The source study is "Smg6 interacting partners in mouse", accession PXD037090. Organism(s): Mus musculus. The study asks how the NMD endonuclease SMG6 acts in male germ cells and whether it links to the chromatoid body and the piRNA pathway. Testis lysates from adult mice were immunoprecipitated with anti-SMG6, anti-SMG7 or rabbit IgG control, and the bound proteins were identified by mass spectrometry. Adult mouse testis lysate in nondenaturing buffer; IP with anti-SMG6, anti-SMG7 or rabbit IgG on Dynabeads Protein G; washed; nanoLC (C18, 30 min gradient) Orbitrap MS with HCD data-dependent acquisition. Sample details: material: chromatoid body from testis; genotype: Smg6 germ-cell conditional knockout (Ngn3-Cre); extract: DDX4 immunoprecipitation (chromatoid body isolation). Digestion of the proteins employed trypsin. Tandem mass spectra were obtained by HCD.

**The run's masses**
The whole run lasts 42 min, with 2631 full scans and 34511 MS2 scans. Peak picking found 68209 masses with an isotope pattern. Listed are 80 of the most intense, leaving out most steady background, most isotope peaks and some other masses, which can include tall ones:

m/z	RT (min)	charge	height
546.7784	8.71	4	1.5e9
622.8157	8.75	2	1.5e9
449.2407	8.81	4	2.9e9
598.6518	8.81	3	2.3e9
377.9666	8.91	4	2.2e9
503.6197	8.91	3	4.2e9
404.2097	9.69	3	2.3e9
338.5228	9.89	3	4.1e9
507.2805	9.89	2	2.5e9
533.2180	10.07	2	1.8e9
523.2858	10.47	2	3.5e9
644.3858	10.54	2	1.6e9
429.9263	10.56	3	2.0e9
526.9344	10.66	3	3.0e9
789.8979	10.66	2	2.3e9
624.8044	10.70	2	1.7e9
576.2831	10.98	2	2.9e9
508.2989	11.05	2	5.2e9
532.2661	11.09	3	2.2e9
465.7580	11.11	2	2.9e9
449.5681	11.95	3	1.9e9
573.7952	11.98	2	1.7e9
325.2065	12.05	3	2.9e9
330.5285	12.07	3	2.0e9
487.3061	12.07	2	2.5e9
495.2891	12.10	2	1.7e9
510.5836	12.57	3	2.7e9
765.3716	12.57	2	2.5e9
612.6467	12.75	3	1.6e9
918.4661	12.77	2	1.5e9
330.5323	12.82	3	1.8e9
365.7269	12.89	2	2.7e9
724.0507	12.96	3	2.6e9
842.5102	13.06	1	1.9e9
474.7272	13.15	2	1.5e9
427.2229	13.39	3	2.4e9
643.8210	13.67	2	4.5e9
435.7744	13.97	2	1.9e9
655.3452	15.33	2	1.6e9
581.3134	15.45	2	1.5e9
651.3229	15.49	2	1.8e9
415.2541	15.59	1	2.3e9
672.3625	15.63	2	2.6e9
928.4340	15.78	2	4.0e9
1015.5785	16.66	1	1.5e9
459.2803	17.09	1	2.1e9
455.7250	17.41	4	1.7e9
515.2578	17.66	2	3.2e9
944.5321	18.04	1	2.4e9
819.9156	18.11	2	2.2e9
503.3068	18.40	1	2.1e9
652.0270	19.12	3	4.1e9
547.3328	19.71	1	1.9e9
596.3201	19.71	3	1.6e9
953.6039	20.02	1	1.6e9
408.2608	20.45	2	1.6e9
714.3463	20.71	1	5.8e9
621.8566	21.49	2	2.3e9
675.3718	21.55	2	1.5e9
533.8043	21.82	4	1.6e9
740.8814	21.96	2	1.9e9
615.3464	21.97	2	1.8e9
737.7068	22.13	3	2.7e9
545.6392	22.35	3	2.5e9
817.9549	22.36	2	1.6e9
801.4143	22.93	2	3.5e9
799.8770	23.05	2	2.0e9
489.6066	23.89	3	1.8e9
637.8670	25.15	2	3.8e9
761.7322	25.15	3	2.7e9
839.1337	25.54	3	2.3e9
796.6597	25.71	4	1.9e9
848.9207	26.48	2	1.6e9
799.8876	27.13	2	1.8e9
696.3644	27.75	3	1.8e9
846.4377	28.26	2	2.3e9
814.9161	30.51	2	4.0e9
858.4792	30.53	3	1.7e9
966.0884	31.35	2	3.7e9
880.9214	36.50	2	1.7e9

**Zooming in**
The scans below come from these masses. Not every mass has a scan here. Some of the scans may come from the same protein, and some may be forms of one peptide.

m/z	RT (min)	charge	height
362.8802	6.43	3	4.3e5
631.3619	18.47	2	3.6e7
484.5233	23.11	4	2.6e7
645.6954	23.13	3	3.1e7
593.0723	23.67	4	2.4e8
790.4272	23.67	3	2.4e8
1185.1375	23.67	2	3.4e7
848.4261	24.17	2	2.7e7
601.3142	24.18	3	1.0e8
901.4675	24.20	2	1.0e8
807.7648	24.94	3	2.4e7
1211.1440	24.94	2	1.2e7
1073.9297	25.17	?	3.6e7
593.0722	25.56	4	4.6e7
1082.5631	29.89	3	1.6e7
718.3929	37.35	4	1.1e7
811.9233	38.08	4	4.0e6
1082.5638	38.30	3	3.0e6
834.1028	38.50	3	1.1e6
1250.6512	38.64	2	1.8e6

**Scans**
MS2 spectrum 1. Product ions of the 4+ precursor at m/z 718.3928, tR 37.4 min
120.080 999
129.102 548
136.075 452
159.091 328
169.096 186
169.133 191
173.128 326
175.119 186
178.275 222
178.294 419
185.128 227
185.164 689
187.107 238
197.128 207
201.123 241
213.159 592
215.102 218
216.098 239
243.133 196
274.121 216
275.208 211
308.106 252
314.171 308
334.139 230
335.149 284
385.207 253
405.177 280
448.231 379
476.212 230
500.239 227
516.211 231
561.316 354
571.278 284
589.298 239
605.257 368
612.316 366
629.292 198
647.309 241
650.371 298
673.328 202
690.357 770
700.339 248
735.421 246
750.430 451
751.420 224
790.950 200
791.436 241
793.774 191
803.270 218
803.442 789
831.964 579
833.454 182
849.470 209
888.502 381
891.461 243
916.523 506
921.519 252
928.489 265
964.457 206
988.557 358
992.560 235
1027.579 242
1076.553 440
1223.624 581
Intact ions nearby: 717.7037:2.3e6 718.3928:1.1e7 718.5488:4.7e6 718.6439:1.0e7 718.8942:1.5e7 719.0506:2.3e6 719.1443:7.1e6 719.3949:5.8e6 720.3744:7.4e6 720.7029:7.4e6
Interpretation: NTFQSGFLSILYSIGSKPLQIWDKK, probable, 90%
Source protein: Cilia- and flagella-associated protein 20 (Cfap20, Q8BTU1)
Explained peaks:
imm. F: 120.080
y1-H2O: 129.102
imm. Y: 136.075
imm. W: 159.091
y3-NH3++: 187.107
b2: 216.098
y2: 275.208
y11++: 650.371
y13++: 750.430
y14++: 831.964
y15++: 888.502
b9-H2O: 964.457
y17++: 988.557
y8: 1027.579

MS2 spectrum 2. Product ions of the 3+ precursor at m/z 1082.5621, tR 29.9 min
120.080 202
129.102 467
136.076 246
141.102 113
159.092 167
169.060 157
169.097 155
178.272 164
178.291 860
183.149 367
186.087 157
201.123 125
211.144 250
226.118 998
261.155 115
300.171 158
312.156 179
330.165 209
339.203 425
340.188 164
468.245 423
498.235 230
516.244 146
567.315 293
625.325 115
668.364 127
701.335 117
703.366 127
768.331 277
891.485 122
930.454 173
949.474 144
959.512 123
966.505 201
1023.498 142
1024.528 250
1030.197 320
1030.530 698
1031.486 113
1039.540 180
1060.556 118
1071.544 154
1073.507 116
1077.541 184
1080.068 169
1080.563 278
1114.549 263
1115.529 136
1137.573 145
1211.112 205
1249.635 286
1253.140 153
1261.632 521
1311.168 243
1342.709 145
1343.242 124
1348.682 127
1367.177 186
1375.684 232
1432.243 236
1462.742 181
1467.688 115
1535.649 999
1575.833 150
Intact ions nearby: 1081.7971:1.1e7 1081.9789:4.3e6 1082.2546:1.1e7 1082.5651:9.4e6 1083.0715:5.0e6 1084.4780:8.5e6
Interpretation: GVPQIEVTFDIDANGILNVTAADKSTGKENK with an M+1 precursor, probable, 85%
Source protein: Heat shock-related 70 kDa protein 2 (Hspa2, P17156)
Explained peaks:
imm. F: 120.080
a2: 129.102
y2: 261.155
y6-NH3++: 330.165
int PQI: 339.203
int PQIE: 468.245
int PQIEV: 567.315
y12++: 625.325
y8: 891.485
y29+++: 1030.197
y29+++ iso1: 1030.530
y21-NH3++: 1071.544
y10: 1077.541
y21++: 1080.068
y21++ iso1: 1080.563
y22++: 1137.573
y23++: 1211.112
y12: 1249.635
y24-NH3++: 1253.140
y24++: 1261.632
y25++: 1311.168
y13: 1348.682
y26-NH3++: 1367.177
y26++: 1375.684
y27++: 1432.243
y14: 1462.742
y15: 1575.833

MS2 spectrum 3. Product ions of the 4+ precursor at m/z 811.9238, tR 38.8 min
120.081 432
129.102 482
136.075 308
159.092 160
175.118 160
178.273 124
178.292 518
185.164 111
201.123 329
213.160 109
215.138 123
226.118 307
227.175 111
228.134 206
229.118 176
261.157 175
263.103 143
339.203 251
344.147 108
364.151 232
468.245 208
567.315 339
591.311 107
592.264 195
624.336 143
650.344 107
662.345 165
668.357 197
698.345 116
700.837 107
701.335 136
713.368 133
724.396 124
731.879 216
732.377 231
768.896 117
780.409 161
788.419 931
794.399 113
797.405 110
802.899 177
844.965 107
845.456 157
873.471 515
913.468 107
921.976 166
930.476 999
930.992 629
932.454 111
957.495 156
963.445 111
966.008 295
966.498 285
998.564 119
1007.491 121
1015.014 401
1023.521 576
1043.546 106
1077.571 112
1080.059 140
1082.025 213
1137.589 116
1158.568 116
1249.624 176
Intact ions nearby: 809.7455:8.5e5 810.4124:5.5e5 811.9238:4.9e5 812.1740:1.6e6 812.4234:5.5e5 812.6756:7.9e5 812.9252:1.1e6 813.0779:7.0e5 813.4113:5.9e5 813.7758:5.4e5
Interpretation: GVPQIEVTFDIDANGILNVTAADKSTGKENK, probable, 90%
Source protein: Heat shock-related 70 kDa protein 2 (Hspa2, P17156)
Explained peaks:
imm. F: 120.081
a2: 129.102
y2: 261.157
int PQI: 339.203
int DID: 344.147
int TFD: 364.151
int PQIE: 468.245
int PQIEV: 567.315
b6: 624.336
int PQIEVT: 668.357
y14++: 731.879
y14++ iso1: 732.377
y15++: 788.419
y16++: 844.965
y17++: 873.471
y18-NH3++: 921.976
y19-NH3++: 957.495
y19++: 966.008
y20-NH3++: 1015.014
y20++: 1023.521
y10: 1077.571
y21++: 1080.059
y22++: 1137.589
y12: 1249.624

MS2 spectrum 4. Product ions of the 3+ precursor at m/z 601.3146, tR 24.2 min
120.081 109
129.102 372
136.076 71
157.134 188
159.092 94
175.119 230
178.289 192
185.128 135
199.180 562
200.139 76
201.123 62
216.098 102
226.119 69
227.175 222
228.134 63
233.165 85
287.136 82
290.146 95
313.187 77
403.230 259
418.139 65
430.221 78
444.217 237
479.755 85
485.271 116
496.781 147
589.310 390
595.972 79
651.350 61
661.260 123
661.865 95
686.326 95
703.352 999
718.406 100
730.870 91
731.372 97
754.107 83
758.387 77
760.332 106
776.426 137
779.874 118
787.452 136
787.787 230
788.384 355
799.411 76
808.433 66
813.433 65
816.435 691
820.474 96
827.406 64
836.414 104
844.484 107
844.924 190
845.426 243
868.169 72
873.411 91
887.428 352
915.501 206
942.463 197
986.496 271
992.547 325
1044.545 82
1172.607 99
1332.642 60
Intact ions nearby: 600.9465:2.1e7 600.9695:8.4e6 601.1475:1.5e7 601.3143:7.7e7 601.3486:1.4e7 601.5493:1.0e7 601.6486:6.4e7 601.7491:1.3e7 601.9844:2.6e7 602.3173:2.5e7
Interpretation: ILDKC(cam)QEVINWLDR, confident, 99%
Source protein: Heat shock-related 70 kDa protein 2 (Hspa2, P17156)
Explained peaks:
imm. W: 159.092
y1: 175.119
a2: 199.180
int IN-CO: 200.139
b2: 227.175
int IN: 228.134
y2: 290.146
y3: 403.230
int C(cam)QE: 418.139
b7++: 444.217
y4: 589.310
y5-NH3: 686.326
y5: 703.352
y11++: 730.870
y11++ iso1: 731.372
b6: 758.387
y12-NH3++: 779.874
y12++: 788.384
y6-NH3: 799.411
y6: 816.435
y13-NH3++: 836.414
y13++: 844.924
y13++ iso1: 845.426
b7: 887.428
y7: 915.501
b8: 986.496
y8: 1044.545
y9: 1172.607
y10: 1332.642

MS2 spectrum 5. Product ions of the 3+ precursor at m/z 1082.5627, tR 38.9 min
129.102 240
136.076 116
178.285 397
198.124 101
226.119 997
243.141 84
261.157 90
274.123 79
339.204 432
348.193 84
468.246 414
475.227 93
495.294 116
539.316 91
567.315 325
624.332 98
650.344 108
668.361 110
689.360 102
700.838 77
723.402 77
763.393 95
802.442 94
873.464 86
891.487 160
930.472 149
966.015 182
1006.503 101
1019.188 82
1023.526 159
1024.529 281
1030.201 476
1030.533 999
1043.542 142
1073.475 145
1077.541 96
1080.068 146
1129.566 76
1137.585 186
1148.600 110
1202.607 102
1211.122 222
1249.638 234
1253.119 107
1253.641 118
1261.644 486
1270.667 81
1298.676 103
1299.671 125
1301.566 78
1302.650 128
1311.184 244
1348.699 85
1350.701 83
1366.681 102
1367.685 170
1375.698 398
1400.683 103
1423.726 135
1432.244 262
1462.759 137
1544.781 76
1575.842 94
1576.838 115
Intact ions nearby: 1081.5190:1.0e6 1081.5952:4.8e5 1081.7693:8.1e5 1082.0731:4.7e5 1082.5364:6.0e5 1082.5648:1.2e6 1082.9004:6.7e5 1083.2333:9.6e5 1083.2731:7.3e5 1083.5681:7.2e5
Interpretation: GVPQIEVTFDIDANGILNVTAADKSTGKENK with an M+1 precursor, confident, 99%
Source protein: Heat shock-related 70 kDa protein 2 (Hspa2, P17156)
Explained peaks:
a2: 129.102
int PQ-CO: 198.124
int PQ: 226.119
y2: 261.157
int PQI: 339.204
int VTF: 348.193
int PQIE: 468.246
b5: 495.294
int PQIEV: 567.315
b6: 624.332
int PQIEVT: 668.361
b7: 723.402
y7: 763.393
y17++: 873.464
y8: 891.487
y19++: 966.015
y9: 1006.503
y20++: 1023.526
y29+++: 1030.201
y29+++ iso1: 1030.533
y10: 1077.541
y21++: 1080.068
y22++: 1137.585
y11: 1148.600
y23-NH3++: 1202.607
y23++: 1211.122
y12: 1249.638
y24-NH3++: 1253.119
y24++: 1261.644
y25-NH3++: 1302.650
y25++: 1311.184
y13: 1348.699
y26-H2O++: 1366.681
b13-H2O: 1367.685
y26++: 1375.698
y27-NH3++: 1423.726
y27++: 1432.244
y14: 1462.759
y29++: 1544.781
y15: 1575.842
y15 iso1: 1576.838

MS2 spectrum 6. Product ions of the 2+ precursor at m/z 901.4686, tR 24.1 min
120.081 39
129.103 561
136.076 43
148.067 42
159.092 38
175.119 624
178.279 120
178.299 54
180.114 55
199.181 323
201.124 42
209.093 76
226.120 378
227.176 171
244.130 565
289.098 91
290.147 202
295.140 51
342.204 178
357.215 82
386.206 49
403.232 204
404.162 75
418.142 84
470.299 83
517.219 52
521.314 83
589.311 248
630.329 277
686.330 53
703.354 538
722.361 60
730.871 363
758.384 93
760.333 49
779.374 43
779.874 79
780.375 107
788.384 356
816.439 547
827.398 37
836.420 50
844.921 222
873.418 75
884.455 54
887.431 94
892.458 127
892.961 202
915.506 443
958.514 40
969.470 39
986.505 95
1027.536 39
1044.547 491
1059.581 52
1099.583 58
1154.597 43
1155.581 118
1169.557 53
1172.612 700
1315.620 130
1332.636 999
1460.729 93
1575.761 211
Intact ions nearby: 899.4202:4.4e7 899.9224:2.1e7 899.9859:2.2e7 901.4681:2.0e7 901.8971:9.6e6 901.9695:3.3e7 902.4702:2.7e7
Same neutral mass as scan 4, at another charge and at about the same time. The peaks in common include that scan's y6, y7, y8, y9, y10, y11++, y12++ and y13++.
Interpretation: ILDKC(cam)QEVINWLDR, confident, 99%
Source protein: Heat shock-related 70 kDa protein 2 (Hspa2, P17156)
Explained peaks:
imm. W: 159.092
y1: 175.119
a2: 199.181
b2: 227.176
int DK: 244.130
int C(cam)Q: 289.098
y2: 290.147
b3: 342.204
int LDK: 357.215
y3-NH3: 386.206
y3: 403.232
int DKC(cam): 404.162
int C(cam)QE: 418.142
b4: 470.299
y4: 589.311
b5: 630.329
y5-NH3: 686.330
y5: 703.354
y11-NH3++: 722.361
y11++: 730.871
b6: 758.384
y12-H2O++: 779.374
y12-NH3++: 779.874
y12-NH3++ iso1: 780.375
y12++: 788.384
y6: 816.439
y13-NH3++: 836.420
y13++: 844.921
b7: 887.431
parent-H2O++: 892.458
parent-NH3++: 892.961
y7: 915.506
b8-NH3: 969.470
b8: 986.505
y8: 1044.547
b9: 1099.583
y9-H2O: 1154.597
y9-NH3: 1155.581
y9: 1172.612
y10-NH3: 1315.620
y10: 1332.636
y11: 1460.729
y12: 1575.761

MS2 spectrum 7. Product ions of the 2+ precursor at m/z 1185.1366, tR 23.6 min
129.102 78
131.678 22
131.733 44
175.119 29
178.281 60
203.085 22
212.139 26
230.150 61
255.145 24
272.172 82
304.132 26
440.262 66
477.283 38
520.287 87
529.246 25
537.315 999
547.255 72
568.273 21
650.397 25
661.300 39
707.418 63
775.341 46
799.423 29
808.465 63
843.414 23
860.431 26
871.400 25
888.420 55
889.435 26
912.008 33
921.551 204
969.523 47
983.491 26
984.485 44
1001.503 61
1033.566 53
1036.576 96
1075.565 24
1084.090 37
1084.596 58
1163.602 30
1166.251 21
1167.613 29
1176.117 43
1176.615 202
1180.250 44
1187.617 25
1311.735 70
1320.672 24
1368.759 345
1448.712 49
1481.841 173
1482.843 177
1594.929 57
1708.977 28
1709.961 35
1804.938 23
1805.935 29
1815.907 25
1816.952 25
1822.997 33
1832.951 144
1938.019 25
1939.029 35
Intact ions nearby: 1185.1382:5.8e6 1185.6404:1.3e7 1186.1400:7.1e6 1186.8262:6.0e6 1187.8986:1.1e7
Interpretation: AMTKDNNLLGKFDLTGIPPAPR, confident, 99%
Source protein: Heat shock-related 70 kDa protein 2 (Hspa2, P17156)
Explained peaks:
y1: 175.119
b2: 203.085
int TK-H2O: 212.139
int TK: 230.150
y2-NH3: 255.145
y2: 272.172
b3: 304.132
y4: 440.262
y5-NH3: 520.287
b5-H2O: 529.246
y5: 537.315
b5: 547.255
y6: 650.397
b6: 661.300
y7: 707.418
b7: 775.341
y8: 808.465
b16++: 860.431
b8-NH3: 871.400
b8: 888.420
y17++: 912.008
y9: 921.551
y18++: 969.523
b9-H2O: 983.491
b9-NH3: 984.485
b9: 1001.503
y19++: 1033.566
y10: 1036.576
y20++: 1084.090
y20++ iso1: 1084.596
parent-H2O++: 1176.117
parent-NH3++: 1176.615
y12: 1311.735
y13: 1368.759
b13: 1448.712
y14: 1481.841
y14 iso1: 1482.843
y15: 1594.929
y16: 1708.977
b17-NH3: 1815.907
y17: 1822.997
b17: 1832.951
y18: 1938.019
y18 iso1: 1939.029

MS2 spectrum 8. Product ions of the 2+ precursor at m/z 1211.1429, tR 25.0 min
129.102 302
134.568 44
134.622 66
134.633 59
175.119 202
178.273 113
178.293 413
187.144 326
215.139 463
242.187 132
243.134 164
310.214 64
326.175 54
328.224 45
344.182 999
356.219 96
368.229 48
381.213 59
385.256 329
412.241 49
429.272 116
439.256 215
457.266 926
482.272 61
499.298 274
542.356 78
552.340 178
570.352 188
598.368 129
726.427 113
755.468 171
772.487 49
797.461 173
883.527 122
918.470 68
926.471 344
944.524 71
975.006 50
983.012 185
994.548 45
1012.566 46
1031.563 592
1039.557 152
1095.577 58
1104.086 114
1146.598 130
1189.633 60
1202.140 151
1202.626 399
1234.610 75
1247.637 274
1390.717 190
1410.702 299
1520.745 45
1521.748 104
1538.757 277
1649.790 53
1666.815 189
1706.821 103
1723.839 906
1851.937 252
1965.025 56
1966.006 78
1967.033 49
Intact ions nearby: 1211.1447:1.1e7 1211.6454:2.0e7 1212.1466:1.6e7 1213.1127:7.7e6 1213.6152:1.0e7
Interpretation: TIELLKGQQYTDSFAQVNPLR, confident, 99%
Source protein: Glutathione S-transferase theta-3 (Gstt3, Q99L20)
Explained peaks:
y1: 175.119
a2: 187.144
b2: 215.139
int LK: 242.187
int IE: 243.134
b3-H2O: 326.175
b3: 344.182
int IEL: 356.219
y3-NH3: 368.229
y3: 385.256
a4: 429.272
b4-H2O: 439.256
b4: 457.266
y4-NH3: 482.272
y4: 499.298
a5: 542.356
b5-H2O: 552.340
b5: 570.352
y5: 598.368
y6: 726.427
b7: 755.468
y7: 797.461
b8: 883.527
y16++: 926.471
y8: 944.524
y17++: 983.012
b9-NH3: 994.548
y9: 1031.563
y18++: 1039.557
y19++: 1104.086
y10: 1146.598
parent-H2O++: 1202.140
parent-NH3++: 1202.626
y11: 1247.637
b12: 1390.717
y12: 1410.702
y13-H2O: 1520.745
y13-NH3: 1521.748
y13: 1538.757
y14-NH3: 1649.790
y14: 1666.815
y15-NH3: 1706.821
y15: 1723.839
y16: 1851.937
y17: 1965.025

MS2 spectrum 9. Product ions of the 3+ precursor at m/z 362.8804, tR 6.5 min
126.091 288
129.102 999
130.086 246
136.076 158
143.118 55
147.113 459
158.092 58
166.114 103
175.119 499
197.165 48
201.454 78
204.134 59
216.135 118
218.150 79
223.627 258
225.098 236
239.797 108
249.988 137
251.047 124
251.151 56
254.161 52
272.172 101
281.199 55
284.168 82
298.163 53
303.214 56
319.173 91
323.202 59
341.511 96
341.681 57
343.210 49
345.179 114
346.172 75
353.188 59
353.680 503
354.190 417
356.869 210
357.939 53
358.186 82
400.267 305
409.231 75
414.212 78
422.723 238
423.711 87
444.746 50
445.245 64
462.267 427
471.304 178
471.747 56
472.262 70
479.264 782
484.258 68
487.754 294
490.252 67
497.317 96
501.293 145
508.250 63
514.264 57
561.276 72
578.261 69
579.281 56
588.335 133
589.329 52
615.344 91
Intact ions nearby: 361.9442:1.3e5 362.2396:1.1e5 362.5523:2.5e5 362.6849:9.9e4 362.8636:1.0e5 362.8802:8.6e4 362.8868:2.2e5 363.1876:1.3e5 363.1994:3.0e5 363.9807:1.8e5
Interpretation: no reliable match

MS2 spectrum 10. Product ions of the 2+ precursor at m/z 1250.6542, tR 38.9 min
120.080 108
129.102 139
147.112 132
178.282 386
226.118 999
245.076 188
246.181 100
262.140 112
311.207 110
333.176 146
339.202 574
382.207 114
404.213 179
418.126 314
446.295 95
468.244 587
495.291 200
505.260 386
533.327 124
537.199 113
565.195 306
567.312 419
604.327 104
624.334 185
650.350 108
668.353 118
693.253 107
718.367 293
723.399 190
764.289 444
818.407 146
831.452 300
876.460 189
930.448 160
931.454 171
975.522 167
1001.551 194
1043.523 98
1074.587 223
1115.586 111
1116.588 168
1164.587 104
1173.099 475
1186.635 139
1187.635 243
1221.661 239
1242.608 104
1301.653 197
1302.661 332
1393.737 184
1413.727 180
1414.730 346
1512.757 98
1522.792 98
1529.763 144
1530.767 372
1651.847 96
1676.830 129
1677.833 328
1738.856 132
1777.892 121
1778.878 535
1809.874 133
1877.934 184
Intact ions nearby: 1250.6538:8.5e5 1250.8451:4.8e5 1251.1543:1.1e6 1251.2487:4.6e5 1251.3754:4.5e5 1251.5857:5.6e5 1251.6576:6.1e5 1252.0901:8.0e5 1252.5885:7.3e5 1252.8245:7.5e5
Interpretation: GVPQIEVTFDIDANGILNVTAADK, confident, 99%
Source protein: Heat shock-related 70 kDa protein 2 (Hspa2, P17156)
Explained peaks:
imm. F: 120.080
a2: 129.102
y1: 147.112
y2: 262.140
y3: 333.176
int PQI: 339.202
b4: 382.207
y4: 404.213
int PQIE: 468.244
b5: 495.291
y5: 505.260
int PQIEV: 567.312
y6: 604.327
b6: 624.334
int PQIEVT: 668.353
y7: 718.367
b7: 723.399
y8: 831.452
y10: 1001.551
y11: 1115.586
y12: 1186.635
y13: 1301.653
y14: 1414.730
y15-NH3: 1512.757
y15: 1529.763
b16-H2O: 1651.847
y16: 1676.830
y17: 1777.892

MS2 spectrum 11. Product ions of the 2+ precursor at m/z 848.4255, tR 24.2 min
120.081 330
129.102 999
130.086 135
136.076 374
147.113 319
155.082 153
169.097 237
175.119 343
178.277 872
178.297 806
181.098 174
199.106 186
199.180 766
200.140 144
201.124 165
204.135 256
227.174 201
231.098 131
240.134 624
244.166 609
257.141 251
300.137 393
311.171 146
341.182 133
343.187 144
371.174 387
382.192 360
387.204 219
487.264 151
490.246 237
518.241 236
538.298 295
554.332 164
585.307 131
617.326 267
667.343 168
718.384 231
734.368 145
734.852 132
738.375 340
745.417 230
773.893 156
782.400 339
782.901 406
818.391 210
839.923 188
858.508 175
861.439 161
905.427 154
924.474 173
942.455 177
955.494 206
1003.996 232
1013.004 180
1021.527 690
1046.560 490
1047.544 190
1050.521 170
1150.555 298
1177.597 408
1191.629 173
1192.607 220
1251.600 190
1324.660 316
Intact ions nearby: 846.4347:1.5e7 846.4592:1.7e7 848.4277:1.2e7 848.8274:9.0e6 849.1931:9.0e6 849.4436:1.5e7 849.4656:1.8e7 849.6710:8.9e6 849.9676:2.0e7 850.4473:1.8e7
Interpretation: MPAAFMGMLKGENLGK with an M+1 precursor, confident, 99%
Source protein: Prostaglandin reductase 1 (Ptgr1, Q91YR9)
Explained peaks:
imm. F: 120.081
y1-H2O: 129.102
y1-NH3: 130.086
y1: 147.113
y2: 204.135
int PAA: 240.134
b3: 300.137
b4: 371.174
int PAAF: 387.204
a5: 490.246
b5: 518.241
y6: 617.326
y7: 745.417
y15-NH3++: 773.893
y15++: 782.400
y15++ iso1: 782.901
y8: 858.508
y10: 1046.560
y11: 1177.597
y12: 1324.660

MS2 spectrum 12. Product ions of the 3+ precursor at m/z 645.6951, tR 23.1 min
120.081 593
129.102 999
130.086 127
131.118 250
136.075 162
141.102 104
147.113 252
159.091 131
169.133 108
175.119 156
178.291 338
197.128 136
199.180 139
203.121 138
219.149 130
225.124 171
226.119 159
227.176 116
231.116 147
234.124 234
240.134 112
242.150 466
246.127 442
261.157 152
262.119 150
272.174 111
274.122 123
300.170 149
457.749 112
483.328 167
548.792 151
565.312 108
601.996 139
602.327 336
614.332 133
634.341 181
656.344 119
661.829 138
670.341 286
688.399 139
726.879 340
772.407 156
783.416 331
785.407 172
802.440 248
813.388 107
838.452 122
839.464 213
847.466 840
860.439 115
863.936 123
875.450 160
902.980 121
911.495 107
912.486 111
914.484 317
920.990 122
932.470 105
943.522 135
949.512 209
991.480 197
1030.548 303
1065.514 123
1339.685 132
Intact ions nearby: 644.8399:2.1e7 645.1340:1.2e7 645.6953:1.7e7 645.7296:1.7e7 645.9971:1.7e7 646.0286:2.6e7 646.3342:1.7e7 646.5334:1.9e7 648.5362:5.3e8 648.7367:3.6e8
Interpretation: IQKLLQDFFNGKELNK, confident, 99%
Source protein: Heat shock-related 70 kDa protein 2 (Hspa2, P17156) (or a close relative)
Explained peaks:
imm. F: 120.081
y1-H2O: 129.102
y1-NH3: 130.086
y1: 147.113
int LL-CO: 199.180
b2-NH3: 225.124
int LL: 227.176
int FN-CO: 234.124
b2: 242.150
y2: 261.157
int FN: 262.119
b4: 483.328
y9++: 548.792
y14+++: 565.312
y11-NH3++: 661.829
y11++: 670.341
y6: 688.399
y12++: 726.879
y13++: 783.416
y7-NH3: 785.407
y7: 802.440
y14++: 847.466
y15-NH3++: 902.980
y15++: 911.495
y8: 949.512

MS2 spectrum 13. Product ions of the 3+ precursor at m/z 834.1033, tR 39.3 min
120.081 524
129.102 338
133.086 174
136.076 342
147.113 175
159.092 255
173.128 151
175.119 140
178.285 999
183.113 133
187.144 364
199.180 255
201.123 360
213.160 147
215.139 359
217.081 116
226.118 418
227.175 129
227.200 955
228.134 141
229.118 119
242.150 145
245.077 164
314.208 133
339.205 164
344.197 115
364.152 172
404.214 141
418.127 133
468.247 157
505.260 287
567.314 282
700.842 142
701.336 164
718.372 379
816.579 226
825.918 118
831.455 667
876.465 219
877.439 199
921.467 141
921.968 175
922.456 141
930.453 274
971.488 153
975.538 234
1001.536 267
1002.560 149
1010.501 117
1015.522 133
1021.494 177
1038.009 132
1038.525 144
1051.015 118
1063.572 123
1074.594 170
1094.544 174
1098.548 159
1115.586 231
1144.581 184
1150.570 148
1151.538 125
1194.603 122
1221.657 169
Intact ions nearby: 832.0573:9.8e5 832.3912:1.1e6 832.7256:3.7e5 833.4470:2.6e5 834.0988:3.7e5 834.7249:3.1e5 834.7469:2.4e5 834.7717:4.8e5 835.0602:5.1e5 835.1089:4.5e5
The same neutral mass as scan 10, at another charge and at about the same time. Recurring here: scan 10's y1, y4, y5, y7 and y8.
Interpretation: GVPQIEVTFDIDANGILNVTAADK, probable, 90%
Source protein: Heat shock-related 70 kDa protein 2 (Hspa2, P17156)
Explained peaks:
imm. F: 120.081
a2: 129.102
y1: 147.113
y4: 404.214
y5: 505.260
y7: 718.372
y8: 831.455

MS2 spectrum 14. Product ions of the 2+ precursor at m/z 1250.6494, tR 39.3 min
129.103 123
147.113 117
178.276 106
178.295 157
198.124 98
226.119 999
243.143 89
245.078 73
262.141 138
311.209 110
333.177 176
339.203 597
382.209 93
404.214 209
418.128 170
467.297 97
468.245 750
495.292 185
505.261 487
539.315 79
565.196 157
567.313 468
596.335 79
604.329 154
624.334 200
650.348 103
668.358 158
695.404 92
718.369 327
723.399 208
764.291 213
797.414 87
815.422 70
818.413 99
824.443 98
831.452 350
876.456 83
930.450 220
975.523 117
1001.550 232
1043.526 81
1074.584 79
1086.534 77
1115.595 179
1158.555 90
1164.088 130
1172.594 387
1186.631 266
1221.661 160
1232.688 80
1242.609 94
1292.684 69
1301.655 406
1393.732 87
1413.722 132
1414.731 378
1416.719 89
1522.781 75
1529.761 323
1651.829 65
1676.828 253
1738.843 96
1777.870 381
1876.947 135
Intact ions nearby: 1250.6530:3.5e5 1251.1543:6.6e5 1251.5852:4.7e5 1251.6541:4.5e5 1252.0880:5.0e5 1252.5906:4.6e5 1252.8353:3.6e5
Same neutral mass as scan 13, in a different charge state and at about the same time. The peaks in common include scan 13's y1, y4, y5, y7 and y8.
Interpretation: GVPQIEVTFDIDANGILNVTAADK, confident, 99%
Source protein: Heat shock-related 70 kDa protein 2 (Hspa2, P17156)
Explained peaks:
a2: 129.103
y1: 147.113
int PQ-CO: 198.124
int PQ: 226.119
y2: 262.141
y3: 333.177
b4: 382.209
y4: 404.214
a5: 467.297
int PQIE: 468.245
b5: 495.292
y5: 505.261
int PQIEV: 567.313
a6: 596.335
y6: 604.329
b6: 624.334
int PQIEVT: 668.358
a7: 695.404
y7: 718.369
b7: 723.399
b8: 824.443
y8: 831.452
y18-NH3++: 930.450
y10: 1001.550
b10: 1086.534
y11: 1115.595
y22-NH3++: 1164.088
y22++: 1172.594
y12: 1186.631
y13: 1301.655
y14: 1414.731
y15: 1529.761
b16-H2O: 1651.829
y16: 1676.828
y17: 1777.870
y18: 1876.947

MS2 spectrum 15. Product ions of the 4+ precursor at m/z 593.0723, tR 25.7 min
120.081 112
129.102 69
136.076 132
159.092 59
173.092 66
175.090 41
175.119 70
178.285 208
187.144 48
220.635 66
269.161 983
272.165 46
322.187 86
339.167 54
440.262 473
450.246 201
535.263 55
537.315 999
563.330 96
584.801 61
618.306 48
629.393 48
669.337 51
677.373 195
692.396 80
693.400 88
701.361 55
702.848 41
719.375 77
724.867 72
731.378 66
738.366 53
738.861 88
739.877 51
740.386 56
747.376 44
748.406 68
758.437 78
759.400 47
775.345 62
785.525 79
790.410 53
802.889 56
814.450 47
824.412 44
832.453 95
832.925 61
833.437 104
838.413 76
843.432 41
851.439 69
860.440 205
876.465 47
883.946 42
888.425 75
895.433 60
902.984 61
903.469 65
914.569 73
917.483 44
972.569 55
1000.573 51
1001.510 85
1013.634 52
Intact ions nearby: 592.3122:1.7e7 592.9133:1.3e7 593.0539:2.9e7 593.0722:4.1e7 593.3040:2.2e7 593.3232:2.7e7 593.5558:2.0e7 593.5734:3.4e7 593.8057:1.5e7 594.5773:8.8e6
The same neutral mass as scan 7, in a different charge state, but 2 min later. Recurring here: that scan's b7, b8, b9, b16++, y1, y4 and y5.
Interpretation: AMTKDNNLLGKFDLTGIPPAPR, probable, 90%
Source protein: Heat shock-related 70 kDa protein 2 (Hspa2, P17156)
Explained peaks:
imm. F: 120.081
a2: 175.090
y1: 175.119
y4++: 220.635
y5++: 269.161
y4: 440.262
y5: 537.315
b13++: 724.867
b7: 775.345
b16-H2O++: 851.439
b16++: 860.440
b8: 888.425
b9: 1001.510

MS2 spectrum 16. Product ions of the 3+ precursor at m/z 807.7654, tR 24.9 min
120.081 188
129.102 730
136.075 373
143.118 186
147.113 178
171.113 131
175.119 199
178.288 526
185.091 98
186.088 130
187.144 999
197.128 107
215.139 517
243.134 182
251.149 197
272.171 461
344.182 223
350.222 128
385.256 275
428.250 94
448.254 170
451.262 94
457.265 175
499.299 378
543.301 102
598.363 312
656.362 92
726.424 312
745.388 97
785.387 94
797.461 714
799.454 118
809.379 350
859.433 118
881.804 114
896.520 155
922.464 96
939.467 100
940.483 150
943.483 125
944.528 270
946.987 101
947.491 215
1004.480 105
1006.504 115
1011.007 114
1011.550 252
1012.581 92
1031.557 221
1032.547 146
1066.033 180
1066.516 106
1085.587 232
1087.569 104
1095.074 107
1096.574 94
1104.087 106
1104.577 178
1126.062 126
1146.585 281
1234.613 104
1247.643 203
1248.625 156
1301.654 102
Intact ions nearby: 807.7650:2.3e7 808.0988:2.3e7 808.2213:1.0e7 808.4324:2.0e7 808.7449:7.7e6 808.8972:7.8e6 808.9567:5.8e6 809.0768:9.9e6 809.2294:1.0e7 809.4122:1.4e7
Same neutral mass as scan 8, in a different charge state and at about the same time. Recurring here: scan 8's y5, y6, y7, y8, y9, y10, y11 and y19++.
Interpretation: TIELLKGQQYTDSFAQVNPLR, confident, 99%
Source protein: Glutathione S-transferase theta-3 (Gstt3, Q99L20)
Explained peaks:
imm. F: 120.081
imm. Y: 136.075
y1: 175.119
int GQ: 186.088
a2: 187.144
b2-H2O: 197.128
b2: 215.139
int IE: 243.134
b3: 344.182
y3: 385.256
b4: 457.265
y4: 499.299
y5: 598.363
y6: 726.424
y7: 797.461
y8: 944.528
y9: 1031.557
y19-H2O++: 1095.074
y19++: 1104.087
y10: 1146.585
y11: 1247.643

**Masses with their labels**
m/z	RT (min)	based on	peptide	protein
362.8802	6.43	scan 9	no label	-
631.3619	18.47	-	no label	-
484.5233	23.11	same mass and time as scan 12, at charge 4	IQKLLQDFFNGKELNK	Hspa2 (or a close relative)
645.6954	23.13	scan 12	IQKLLQDFFNGKELNK	Hspa2 (or a close relative)
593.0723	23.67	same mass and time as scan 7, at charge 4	AMTKDNNLLGKFDLTGIPPAPR	Hspa2
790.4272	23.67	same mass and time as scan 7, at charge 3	AMTKDNNLLGKFDLTGIPPAPR	Hspa2
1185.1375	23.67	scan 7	AMTKDNNLLGKFDLTGIPPAPR	Hspa2
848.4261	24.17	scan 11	MPAAFMGMLKGENLGK with an M+1 precursor	Ptgr1
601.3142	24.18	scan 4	ILDKC(cam)QEVINWLDR	Hspa2
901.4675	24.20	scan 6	ILDKC(cam)QEVINWLDR	Hspa2
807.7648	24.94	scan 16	TIELLKGQQYTDSFAQVNPLR	Gstt3
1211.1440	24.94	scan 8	TIELLKGQQYTDSFAQVNPLR	Gstt3
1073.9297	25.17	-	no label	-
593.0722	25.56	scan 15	AMTKDNNLLGKFDLTGIPPAPR	Hspa2
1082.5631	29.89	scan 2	GVPQIEVTFDIDANGILNVTAADKSTGKENK with an M+1 precursor	Hspa2
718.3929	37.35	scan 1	NTFQSGFLSILYSIGSKPLQIWDKK	Cfap20
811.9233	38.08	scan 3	GVPQIEVTFDIDANGILNVTAADKSTGKENK	Hspa2
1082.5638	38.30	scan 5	GVPQIEVTFDIDANGILNVTAADKSTGKENK with an M+1 precursor	Hspa2
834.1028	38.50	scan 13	GVPQIEVTFDIDANGILNVTAADK	Hspa2
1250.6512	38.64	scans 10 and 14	GVPQIEVTFDIDANGILNVTAADK	Hspa2

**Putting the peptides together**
- Scans 2, 3, 4, 5, 6, 7, 10, 12, 13, 14 and 15: 5 peptides of Heat shock-related 70 kDa protein 2 (Hspa2, P17156). These scans cover residues 349-364, 451-503 and 573-586 of its 633 residues. 1 of the peptides could also come from a close relative.